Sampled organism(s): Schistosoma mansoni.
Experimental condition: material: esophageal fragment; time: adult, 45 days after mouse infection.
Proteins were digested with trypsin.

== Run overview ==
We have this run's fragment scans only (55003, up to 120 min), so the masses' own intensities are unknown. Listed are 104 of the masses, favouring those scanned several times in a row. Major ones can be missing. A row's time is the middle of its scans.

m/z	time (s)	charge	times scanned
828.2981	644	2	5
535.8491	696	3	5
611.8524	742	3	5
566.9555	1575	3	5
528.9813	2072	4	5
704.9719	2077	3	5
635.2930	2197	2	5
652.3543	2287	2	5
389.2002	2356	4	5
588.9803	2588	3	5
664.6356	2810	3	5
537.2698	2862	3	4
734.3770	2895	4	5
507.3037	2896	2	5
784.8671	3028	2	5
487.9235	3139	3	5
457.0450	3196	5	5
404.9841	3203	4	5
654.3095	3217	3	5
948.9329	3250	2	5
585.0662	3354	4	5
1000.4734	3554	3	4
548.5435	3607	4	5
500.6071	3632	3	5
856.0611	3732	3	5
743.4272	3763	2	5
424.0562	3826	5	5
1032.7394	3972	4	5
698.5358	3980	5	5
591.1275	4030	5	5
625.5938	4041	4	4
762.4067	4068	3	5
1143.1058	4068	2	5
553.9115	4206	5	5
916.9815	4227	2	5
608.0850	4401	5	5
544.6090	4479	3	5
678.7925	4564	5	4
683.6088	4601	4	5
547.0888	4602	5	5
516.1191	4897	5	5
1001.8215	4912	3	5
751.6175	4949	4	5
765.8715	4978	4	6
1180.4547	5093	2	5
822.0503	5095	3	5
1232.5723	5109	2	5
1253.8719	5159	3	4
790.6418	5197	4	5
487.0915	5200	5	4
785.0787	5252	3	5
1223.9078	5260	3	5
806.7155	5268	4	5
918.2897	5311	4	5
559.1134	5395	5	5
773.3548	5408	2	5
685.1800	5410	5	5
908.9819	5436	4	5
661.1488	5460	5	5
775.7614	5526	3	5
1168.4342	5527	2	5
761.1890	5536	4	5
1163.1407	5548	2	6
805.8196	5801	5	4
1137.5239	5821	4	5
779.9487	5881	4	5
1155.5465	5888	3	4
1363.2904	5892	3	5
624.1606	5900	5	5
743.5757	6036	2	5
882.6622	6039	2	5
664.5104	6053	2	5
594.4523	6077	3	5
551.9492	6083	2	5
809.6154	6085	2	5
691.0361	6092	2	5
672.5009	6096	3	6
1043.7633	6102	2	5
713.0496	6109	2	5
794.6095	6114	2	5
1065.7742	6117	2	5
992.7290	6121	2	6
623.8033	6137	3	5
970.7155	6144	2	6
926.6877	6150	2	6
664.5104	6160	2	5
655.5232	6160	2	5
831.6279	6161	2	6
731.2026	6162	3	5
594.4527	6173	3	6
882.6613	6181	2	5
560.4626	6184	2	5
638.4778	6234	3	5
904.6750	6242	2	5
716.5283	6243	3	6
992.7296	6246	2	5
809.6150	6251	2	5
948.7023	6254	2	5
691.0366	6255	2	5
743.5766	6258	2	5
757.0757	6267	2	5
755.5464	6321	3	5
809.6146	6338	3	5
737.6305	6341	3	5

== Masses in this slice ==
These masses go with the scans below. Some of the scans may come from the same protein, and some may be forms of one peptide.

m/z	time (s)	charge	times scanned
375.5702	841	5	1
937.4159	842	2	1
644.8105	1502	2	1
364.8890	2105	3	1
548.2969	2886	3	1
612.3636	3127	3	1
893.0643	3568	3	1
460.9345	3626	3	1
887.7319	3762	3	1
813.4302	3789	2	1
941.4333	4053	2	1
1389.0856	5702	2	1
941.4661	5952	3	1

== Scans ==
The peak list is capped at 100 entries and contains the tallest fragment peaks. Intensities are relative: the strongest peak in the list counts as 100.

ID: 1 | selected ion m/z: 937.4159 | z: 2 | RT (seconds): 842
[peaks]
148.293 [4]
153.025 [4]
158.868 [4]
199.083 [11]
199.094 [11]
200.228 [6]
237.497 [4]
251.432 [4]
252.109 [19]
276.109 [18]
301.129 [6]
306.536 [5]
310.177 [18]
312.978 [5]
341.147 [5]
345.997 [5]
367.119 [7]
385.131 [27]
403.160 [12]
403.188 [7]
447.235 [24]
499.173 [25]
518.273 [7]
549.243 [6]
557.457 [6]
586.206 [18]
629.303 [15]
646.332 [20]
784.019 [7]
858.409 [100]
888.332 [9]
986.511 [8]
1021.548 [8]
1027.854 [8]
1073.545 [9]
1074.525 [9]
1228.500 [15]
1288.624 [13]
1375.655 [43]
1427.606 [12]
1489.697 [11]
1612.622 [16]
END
Peptide call: SC[Carbamidomethyl]HNSSQSKPDQAHYK (0.99)
Protein: a variant or close relative of T-complex protein 1 subunit alpha (TCP-1A, Q94757)
Peak annotations:
858.409	y7
1375.655	y12
385.131	b3
499.173	b4
447.235	y3
646.332	y5
252.109	HN internal
310.177	y2
586.206	b5
1228.500	b11
629.303	y5-NH3
1288.624	y11
1427.606	b13
1489.697	y13
1073.545	y9
888.332	b8
986.511	y8
518.273	y4
367.119	b3-H2O
301.129	HY internal
549.243	PDQAH internal
341.147	PDQ internal

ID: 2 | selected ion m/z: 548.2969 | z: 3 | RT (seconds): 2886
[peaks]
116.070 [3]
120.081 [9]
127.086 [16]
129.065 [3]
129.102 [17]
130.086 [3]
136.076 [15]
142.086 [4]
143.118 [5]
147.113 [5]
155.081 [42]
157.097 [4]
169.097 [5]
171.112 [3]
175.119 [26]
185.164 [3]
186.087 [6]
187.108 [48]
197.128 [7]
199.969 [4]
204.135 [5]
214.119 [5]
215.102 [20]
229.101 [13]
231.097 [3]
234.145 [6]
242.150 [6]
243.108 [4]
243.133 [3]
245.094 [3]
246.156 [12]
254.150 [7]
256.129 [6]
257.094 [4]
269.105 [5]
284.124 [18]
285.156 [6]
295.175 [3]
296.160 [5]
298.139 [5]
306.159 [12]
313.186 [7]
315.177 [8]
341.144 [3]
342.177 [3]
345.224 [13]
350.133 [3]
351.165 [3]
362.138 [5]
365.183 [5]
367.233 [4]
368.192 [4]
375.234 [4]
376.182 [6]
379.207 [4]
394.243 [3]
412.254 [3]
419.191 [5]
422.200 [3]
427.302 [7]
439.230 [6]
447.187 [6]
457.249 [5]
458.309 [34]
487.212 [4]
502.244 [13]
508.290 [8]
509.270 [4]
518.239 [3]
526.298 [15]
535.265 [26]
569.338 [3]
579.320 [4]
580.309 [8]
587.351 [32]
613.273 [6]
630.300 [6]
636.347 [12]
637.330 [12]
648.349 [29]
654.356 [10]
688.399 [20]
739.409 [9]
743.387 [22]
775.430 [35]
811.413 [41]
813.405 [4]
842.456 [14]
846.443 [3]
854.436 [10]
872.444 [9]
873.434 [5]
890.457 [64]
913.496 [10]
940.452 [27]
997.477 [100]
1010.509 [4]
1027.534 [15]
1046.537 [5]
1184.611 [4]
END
Peptide call: QLAVNAGVDSTELVAR (0.99)
Protein: T-complex protein 1 subunit alpha (TCP-1A, Q94757)
Peak annotations:
890.457	y8
775.430	y7
458.309	y4
587.351	y5
175.119	y1
688.399	y6
526.298	b5
345.224	y3
637.330	b7-NH3
246.156	y2
636.347	b7-H2O
654.356	b7
872.444	y8-H2O
508.290	b5-H2O
580.309	b6-NH3
313.186	b3
242.150	b2
285.156	AVN internal
1046.537	y10
873.434	y8-NH3
296.160	b3-NH3
579.320	b6-H2O
243.108	NAG internal
509.270	b5-NH3
412.254	b4
295.175	b3-H2O
342.177	VNAG internal
394.243	b4-H2O
569.338	y5-H2O

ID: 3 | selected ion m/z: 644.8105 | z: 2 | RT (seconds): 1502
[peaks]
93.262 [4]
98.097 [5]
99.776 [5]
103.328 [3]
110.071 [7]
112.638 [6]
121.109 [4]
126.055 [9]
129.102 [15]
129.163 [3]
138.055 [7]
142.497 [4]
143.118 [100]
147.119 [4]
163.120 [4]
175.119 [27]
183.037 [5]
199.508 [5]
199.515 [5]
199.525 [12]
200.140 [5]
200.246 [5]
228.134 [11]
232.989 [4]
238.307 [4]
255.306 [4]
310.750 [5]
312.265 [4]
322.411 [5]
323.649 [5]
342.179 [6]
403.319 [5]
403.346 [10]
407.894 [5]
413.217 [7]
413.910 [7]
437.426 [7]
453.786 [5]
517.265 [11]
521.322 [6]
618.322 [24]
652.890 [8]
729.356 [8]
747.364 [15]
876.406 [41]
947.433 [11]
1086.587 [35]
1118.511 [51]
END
Peptide call: [Carbamidomethyl]-LGNAEEVSQER (0.85)
Protein: T-complex protein 1 subunit alpha (TCP-1A, Q94757)
Peak annotations:
143.118	a1
1118.511	y10
876.406	y7
175.119	y1
618.322	y5
747.364	y6
228.134	b2
947.433	y8
729.356	y6-H2O
413.217	b4
342.179	b3
200.140	a2

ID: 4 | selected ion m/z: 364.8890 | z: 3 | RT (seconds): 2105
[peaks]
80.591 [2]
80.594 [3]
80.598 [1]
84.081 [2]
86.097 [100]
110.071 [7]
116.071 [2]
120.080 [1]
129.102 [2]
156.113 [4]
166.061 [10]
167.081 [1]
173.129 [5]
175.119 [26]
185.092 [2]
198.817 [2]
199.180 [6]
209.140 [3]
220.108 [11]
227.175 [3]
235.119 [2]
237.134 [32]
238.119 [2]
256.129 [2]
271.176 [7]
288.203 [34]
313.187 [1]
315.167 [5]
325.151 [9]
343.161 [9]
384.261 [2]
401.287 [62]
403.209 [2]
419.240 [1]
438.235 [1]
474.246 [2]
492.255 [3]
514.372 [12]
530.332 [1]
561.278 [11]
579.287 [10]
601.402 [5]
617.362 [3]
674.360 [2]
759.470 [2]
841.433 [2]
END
Peptide call: VHPSASIILR (0.99)
Protein: T-complex protein 1 subunit alpha (TCP-1A, Q94757)
Peak annotations:
86.097	Imm-L/I
401.287	y3
288.203	y2
237.134	b2
175.119	y1
514.372	y4
561.278	b6-H2O
579.287	b6
343.161	PSAS internal
110.071	Imm-H
271.176	y2-NH3
199.180	II-CO internal
601.402	y5
227.175	II internal
492.255	b5
209.140	a2
235.119	HP internal
185.092	PS internal
474.246	b5-H2O
256.129	PSA internal
238.119	PSA-H2O internal
759.470	y7
674.360	b7-H2O
384.261	y3-NH3
403.209	b4-H2O
167.081	PS-H2O internal

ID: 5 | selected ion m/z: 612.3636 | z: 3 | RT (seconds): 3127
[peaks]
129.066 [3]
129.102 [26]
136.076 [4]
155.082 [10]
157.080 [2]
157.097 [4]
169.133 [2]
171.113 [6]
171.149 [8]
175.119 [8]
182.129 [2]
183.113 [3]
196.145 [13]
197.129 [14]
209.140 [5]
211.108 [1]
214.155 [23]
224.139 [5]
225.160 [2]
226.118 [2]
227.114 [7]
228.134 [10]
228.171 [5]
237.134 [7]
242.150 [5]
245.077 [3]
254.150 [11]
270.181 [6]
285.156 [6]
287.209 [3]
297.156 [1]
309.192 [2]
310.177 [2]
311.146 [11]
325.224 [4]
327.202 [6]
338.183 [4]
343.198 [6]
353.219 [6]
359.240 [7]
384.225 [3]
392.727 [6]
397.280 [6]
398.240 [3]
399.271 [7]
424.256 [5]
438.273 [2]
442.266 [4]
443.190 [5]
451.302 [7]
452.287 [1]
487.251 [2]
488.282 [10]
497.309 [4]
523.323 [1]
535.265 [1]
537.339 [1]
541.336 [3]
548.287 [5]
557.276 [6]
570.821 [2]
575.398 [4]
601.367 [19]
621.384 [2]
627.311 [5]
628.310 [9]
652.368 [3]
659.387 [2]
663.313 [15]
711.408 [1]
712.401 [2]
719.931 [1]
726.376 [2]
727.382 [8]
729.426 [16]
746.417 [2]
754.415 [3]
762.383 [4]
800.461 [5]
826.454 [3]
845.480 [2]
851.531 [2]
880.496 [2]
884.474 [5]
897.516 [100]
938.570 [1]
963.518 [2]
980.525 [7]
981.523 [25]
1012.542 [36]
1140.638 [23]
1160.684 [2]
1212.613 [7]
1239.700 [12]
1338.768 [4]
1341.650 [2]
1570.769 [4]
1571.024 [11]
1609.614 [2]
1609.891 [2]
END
Peptide call: LGVQVVVKDPAQLEAIR (0.99)
Protein: T-complex protein 1 subunit alpha (TCP-1A, Q94757)
Peak annotations:
897.516	y8
1012.542	y9
1140.638	y10
601.367	y5
729.426	y6
1239.700	y11
488.282	y4
175.119	y1
359.240	y3
343.198	VKD internal
327.202	VQV internal
270.181	b3
171.113	b2
285.156	GVQ internal
800.461	y7
1338.768	y12
442.266	VVKD internal
497.309	b5
398.240	b4
384.225	GVQV internal
570.821	y10^2+
712.401	y6-NH3
880.496	y8-NH3
938.570	b9
297.156	PAQ internal

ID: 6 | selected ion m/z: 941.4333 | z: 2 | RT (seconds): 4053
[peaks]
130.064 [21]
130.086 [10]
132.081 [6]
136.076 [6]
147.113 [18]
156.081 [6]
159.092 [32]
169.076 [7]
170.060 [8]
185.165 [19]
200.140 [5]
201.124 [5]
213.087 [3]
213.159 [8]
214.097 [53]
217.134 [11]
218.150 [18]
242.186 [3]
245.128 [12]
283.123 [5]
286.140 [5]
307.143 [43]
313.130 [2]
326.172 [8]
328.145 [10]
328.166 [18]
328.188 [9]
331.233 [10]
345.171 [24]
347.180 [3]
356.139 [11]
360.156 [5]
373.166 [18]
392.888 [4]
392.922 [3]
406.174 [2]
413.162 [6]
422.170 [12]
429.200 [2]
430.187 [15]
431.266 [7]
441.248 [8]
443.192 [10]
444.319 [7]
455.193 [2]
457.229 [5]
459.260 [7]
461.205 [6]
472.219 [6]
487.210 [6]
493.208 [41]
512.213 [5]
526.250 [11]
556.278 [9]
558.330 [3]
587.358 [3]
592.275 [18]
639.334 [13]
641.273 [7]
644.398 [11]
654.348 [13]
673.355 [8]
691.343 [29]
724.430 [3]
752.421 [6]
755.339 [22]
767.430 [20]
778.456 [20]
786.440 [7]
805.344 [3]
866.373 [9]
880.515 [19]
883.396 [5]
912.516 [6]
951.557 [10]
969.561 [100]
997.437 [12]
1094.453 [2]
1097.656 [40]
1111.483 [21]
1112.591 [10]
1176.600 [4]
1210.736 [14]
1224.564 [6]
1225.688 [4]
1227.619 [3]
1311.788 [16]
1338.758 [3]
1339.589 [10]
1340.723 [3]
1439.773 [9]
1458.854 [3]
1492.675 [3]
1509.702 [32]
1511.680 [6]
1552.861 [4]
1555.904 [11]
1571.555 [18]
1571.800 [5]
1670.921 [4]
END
Peptide call: WWGLDLNNQYVADC[Carbamidomethyl]K (0.99)
Protein: T-complex protein 1 subunit alpha (TCP-1A, Q94757)
Peak annotations:
307.143	y2
493.208	y4
159.092	Imm-W
1509.702	y13
345.171	a2
755.339	y6
1111.483	y9
147.113	y1
592.275	y5
373.166	b2
430.187	b3
422.170	y3
997.437	y8
130.086	y1-NH3
1339.589	y11
866.373	y7-NH3
136.076	Imm-Y
1224.564	y10
472.219	WGLD internal
286.140	GLD internal
883.396	y7
1492.675	y13-NH3
1094.453	y9-NH3
406.174	NQY internal
Probably co-isolated: VIDPFTIKPIDAELLAK [z=2] - b2 213.159, y2 218.150, b3 328.188, y3 331.233, y4 444.319, y6 644.398, b6 673.355, b7 786.440, y9 969.561, y10 1097.656, y11 1210.736, y12 1311.788, b13 1439.773, y13 1458.854, b14 1552.861, y14 1555.904

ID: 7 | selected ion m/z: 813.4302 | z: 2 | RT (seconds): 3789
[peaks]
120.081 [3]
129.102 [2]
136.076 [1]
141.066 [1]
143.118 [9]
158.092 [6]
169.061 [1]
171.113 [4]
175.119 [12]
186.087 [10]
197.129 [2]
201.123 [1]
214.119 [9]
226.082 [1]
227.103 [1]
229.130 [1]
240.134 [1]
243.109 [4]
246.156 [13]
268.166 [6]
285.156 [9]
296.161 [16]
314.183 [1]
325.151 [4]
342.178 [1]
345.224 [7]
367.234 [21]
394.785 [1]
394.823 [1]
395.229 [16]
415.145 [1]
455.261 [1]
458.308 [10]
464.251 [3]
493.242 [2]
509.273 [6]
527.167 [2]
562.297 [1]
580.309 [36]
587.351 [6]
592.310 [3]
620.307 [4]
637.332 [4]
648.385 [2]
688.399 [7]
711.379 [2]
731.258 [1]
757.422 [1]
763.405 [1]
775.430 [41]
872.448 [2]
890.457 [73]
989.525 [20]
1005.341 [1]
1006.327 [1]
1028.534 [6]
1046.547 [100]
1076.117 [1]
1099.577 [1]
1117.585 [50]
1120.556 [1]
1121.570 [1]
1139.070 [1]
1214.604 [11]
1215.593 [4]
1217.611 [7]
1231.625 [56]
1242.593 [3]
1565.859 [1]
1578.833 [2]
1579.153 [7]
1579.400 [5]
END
Compared with scan 2, this peptide measures about 17.02 Da lighter. Shared peaks include scan 2's y2, y3, y4, y5, y6, y7, y8 and y10. Shifted by that mass: scan 2's b3 to 296.161, b4 to 395.229, b5 to 509.273, b7 to 637.332.
Peptide call: [Gln->pyro-Glu]-QLAVNAGVDSTELVAR (0.99)
Protein: T-complex protein 1 subunit alpha (TCP-1A, Q94757)
Peak annotations:
1046.547	y10
890.457	y8
1231.625	y12
1117.585	y11
775.430	y7
580.309	b6
367.234	a4
989.525	y9
395.229	b4
296.161	b3
246.156	y2
175.119	y1
1214.604	y12-NH3
458.308	y4
186.087	NA internal
143.118	AV-CO internal
285.156	AVN internal
214.119	VN internal
345.224	y3
688.399	y6
509.273	b5
268.166	a3
158.092	y1-NH3
587.351	y5
1028.534	y10-H2O
637.332	b7
243.109	NAG internal
171.113	AV internal
620.307	b7-NH3
872.448	y8-H2O
197.129	a2
342.178	VNAG internal
1099.577	y11-H2O
757.422	y7-H2O
229.130	y2-NH3
562.297	b6-H2O

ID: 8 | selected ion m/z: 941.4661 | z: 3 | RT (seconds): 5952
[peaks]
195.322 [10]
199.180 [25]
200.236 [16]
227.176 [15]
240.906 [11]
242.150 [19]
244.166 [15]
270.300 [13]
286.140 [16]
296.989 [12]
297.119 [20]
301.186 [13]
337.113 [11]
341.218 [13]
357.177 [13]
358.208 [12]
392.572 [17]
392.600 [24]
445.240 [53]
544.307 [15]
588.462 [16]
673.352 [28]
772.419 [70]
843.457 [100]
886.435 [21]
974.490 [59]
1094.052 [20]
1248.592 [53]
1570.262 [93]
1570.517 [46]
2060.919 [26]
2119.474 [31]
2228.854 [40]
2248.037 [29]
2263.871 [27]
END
Peptide call: LINLDADMFSQMAVDALMAVEVSGGPK (0.99)
Protein: T-complex protein 1 subunit alpha (TCP-1A, Q94757)
Peak annotations:
843.457	y9
772.419	y8
974.490	y10
445.240	y5
1248.592	b11
673.352	y7
199.180	a2
886.435	b8
286.140	AVD internal
227.176	b2
544.307	y6
244.166	y2
301.186	y3
341.218	b3
357.177	AVDA internal
358.208	y4

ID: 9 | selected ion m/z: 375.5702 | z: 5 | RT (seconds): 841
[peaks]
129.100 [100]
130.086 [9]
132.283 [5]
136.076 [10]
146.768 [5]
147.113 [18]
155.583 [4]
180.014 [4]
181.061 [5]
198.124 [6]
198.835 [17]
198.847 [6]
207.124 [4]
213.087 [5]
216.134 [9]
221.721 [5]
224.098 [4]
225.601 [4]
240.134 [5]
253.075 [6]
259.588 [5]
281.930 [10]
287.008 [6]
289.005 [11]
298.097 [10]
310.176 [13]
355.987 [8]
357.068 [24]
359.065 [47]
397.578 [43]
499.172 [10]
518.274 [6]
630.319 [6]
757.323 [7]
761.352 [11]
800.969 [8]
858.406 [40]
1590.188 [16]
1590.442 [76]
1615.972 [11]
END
The same neutral mass as scan 1, at another charge and at about the same time. The peaks in common include scan 1's b4, y2, y4 and y7.
Peptide call: SC[Carbamidomethyl]HNSSQSKPDQAHYK (0.90)
Protein: a variant or close relative of T-complex protein 1 subunit alpha (TCP-1A, Q94757)
Peak annotations:
858.406	y7
147.113	y1
310.176	y2
761.352	y6
136.076	Imm-Y
499.172	b4
130.086	y1-NH3
518.274	y4

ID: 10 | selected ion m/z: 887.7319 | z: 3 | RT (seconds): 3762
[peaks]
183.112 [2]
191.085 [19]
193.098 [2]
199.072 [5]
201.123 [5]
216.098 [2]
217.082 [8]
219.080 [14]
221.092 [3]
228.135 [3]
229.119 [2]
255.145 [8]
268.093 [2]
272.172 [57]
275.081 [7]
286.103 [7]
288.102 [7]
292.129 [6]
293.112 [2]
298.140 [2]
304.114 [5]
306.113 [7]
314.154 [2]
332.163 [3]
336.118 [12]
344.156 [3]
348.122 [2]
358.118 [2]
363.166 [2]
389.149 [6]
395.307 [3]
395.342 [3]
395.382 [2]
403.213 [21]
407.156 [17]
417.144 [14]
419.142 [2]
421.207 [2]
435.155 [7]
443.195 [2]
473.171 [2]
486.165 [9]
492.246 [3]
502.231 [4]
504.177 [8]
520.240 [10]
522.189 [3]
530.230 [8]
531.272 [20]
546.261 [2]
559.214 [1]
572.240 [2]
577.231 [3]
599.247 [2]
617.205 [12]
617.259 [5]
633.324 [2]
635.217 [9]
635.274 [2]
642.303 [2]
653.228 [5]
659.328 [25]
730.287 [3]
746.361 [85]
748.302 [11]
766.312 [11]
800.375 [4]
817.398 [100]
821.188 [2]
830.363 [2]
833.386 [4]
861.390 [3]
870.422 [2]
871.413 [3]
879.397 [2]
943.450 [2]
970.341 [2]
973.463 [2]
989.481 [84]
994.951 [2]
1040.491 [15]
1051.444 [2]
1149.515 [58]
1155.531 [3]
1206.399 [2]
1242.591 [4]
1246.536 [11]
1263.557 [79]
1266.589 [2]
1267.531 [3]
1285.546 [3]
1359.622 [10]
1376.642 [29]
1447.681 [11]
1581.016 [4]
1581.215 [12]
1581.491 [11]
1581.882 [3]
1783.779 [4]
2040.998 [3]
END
Peptide call: SMSESMLIDGYALNC[Carbamidomethyl]TAASQQMPR (0.99)
Protein: T-complex protein 1 subunit alpha (TCP-1A, Q94757)
Peak annotations:
817.398	y7
746.361	y6
989.481	y9
1263.557	y11
1149.515	y10
272.172	y2
1376.642	y12
659.328	y5
403.213	y3
531.272	y4
191.085	a2
407.156	DGYA internal
219.080	b2
417.144	b4-H2O
336.118	DGY internal
748.302	b7-H2O
766.312	b7
1447.681	y13
1246.536	y11-NH3
1359.622	y12-NH3
635.217	b6-H2O
255.145	y2-NH3
504.177	b5-H2O
217.082	SE internal
288.102	b3-H2O
435.155	b4
275.081	NC[Carbamidomethyl] internal
306.113	b3
286.103	SES-H2O internal
292.129	GYA internal
304.114	SES internal
653.228	b6
201.123	ID-CO internal
199.072	SE-H2O internal
800.375	y7-NH3
1285.546	b12
344.156	SQQ internal
861.390	b8-H2O
522.189	b5
332.163	SML internal
228.135	LN internal
221.092	GY internal
1267.531	b12-H2O
871.413	y8-NH3
348.122	MSE internal
229.119	ID internal
879.397	b8
1051.444	b10
193.098	GY-CO internal
314.154	SML-H2O internal
642.303	y5-NH3
870.422	y8-H2O
216.098	SQ internal

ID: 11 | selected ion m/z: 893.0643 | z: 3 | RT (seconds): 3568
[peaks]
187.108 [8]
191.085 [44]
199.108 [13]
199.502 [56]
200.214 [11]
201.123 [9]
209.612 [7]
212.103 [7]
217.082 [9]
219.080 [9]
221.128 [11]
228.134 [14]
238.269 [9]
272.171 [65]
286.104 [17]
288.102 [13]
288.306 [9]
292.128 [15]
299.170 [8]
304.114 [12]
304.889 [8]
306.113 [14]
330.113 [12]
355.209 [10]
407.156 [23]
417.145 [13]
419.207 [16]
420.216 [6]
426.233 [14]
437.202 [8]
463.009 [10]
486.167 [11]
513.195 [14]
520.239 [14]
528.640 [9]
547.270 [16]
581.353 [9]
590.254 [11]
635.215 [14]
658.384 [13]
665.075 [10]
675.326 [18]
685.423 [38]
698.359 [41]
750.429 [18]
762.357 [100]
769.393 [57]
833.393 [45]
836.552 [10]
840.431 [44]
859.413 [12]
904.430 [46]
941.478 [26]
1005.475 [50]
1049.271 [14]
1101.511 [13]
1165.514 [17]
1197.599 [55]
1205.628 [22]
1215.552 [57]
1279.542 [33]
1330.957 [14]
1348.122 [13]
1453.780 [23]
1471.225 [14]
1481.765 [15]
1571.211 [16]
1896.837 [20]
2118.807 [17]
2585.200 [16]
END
Against scan 10, this peptide measures about 16.00 Da heavier. Shared peaks include that scan's b2, b3 and y2. Moved by the same mass: that scan's y3 to 419.207, y4 to 547.270, y5 to 675.326, y6 to 762.357, y7 to 833.393.
Peptide call: SMSESMLIDGYALNC[Carbamidomethyl]TAASQQM[Oxidation]PR (0.99)
Protein: T-complex protein 1 subunit alpha (TCP-1A, Q94757)
Peak annotations:
762.357	y6
272.171	y2
769.393	y7-CH4SO
1215.552	y11-CH4SO
1005.475	y9
904.430	y8
833.393	y7
191.085	a2
840.431	y8-CH4SO
698.359	y6-CH4SO
1279.542	y11
941.478	y9-CH4SO
407.156	DGYA internal
675.326	y5
286.104	SES-H2O internal
1165.514	y10
419.207	y3
547.270	y4
292.128	GYA internal
635.215	b6-H2O
306.113	b3
288.102	b3-H2O
417.145	b4-H2O
1101.511	y10-CH4SO
304.114	SES internal
355.209	y3-CH4SO
219.080	b2
299.170	ALN internal

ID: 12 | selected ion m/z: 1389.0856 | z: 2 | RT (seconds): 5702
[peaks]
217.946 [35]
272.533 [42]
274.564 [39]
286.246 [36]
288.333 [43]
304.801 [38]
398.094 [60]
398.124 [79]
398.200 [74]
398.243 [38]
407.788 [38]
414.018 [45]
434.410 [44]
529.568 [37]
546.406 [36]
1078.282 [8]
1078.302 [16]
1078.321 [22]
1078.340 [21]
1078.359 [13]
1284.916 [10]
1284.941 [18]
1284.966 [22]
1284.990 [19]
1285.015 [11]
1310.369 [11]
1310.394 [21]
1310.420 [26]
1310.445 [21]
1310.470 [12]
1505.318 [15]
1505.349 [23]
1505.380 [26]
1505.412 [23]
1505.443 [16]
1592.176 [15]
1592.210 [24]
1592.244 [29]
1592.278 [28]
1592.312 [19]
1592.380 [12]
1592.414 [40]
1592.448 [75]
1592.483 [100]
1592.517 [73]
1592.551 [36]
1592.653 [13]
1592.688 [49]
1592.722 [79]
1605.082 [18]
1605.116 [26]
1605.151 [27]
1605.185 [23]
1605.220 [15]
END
Peptide call: unidentified

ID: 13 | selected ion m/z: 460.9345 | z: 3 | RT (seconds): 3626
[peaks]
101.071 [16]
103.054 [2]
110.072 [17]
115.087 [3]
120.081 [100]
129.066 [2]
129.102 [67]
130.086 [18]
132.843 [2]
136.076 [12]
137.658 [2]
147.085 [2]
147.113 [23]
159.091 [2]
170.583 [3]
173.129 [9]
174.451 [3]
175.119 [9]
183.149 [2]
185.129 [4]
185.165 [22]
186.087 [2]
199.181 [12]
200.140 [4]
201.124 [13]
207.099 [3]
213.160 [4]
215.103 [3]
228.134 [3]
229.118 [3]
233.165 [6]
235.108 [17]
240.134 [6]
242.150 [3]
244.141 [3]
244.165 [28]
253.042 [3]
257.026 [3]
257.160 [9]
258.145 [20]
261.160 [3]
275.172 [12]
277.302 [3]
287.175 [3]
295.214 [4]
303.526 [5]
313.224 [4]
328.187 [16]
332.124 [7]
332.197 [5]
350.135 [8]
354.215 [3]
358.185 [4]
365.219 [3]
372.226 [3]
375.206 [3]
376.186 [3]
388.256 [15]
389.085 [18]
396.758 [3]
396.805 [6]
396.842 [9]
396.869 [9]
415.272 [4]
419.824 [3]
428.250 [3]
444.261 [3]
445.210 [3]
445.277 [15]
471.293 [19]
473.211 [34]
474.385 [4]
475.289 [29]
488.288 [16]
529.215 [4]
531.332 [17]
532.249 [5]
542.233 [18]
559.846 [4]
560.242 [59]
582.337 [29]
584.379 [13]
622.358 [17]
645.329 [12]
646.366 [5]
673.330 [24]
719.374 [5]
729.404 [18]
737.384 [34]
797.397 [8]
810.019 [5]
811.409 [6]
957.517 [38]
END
Peptide call: AKIAFLDFSLQK (0.99)
Protein: T-complex protein 1 subunit alpha (TCP-1A, Q94757)
Peak annotations:
120.081	Imm-F
129.102	y1-H2O
737.384	y6
475.289	y4
147.113	y1
258.145	y2-NH3
130.086	y1-NH3
622.358	y5
531.332	b5
101.071	Imm-Q
388.256	y3
275.172	y2
257.160	b5-H2O^2+
350.135	DFS internal
332.124	DFS-H2O internal
332.197	IAF internal
719.374	y6-H2O
313.224	b3
295.214	b3-H2O
200.140	b2
376.186	FLD internal
Probably co-isolated: SRNDSIIVDLFHGQLK [z=4] - b2 244.141, b3 358.185, y4 445.277, b4 473.211, b5 560.242, y5 582.337, b6 673.330, y6 729.404, y8 957.517

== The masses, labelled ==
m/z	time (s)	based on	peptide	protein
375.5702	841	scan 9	SC[Carbamidomethyl]HNSSQSKPDQAHYK	a variant or close relative of TCP-1A
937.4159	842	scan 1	SC[Carbamidomethyl]HNSSQSKPDQAHYK	a variant or close relative of TCP-1A
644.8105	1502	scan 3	[Carbamidomethyl]-LGNAEEVSQER	TCP-1A
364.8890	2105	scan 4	VHPSASIILR	TCP-1A
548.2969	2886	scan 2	QLAVNAGVDSTELVAR	TCP-1A
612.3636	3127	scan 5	LGVQVVVKDPAQLEAIR	TCP-1A
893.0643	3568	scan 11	SMSESMLIDGYALNC[Carbamidomethyl]TAASQQM[Oxidation]PR	TCP-1A
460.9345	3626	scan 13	AKIAFLDFSLQK	TCP-1A
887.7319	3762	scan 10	SMSESMLIDGYALNC[Carbamidomethyl]TAASQQMPR	TCP-1A
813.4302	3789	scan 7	[Gln->pyro-Glu]-QLAVNAGVDSTELVAR	TCP-1A
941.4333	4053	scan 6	WWGLDLNNQYVADC[Carbamidomethyl]K	TCP-1A
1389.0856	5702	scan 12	no label	-
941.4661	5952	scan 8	LINLDADMFSQMAVDALMAVEVSGGPK	TCP-1A

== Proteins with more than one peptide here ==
- Scans 1, 2, 3, 4, 5, 6, 7, 8, 9, 10, 11 and 13: 9 peptides of T-complex protein 1 subunit alpha (TCP-1A, Q94757) or of its close relatives.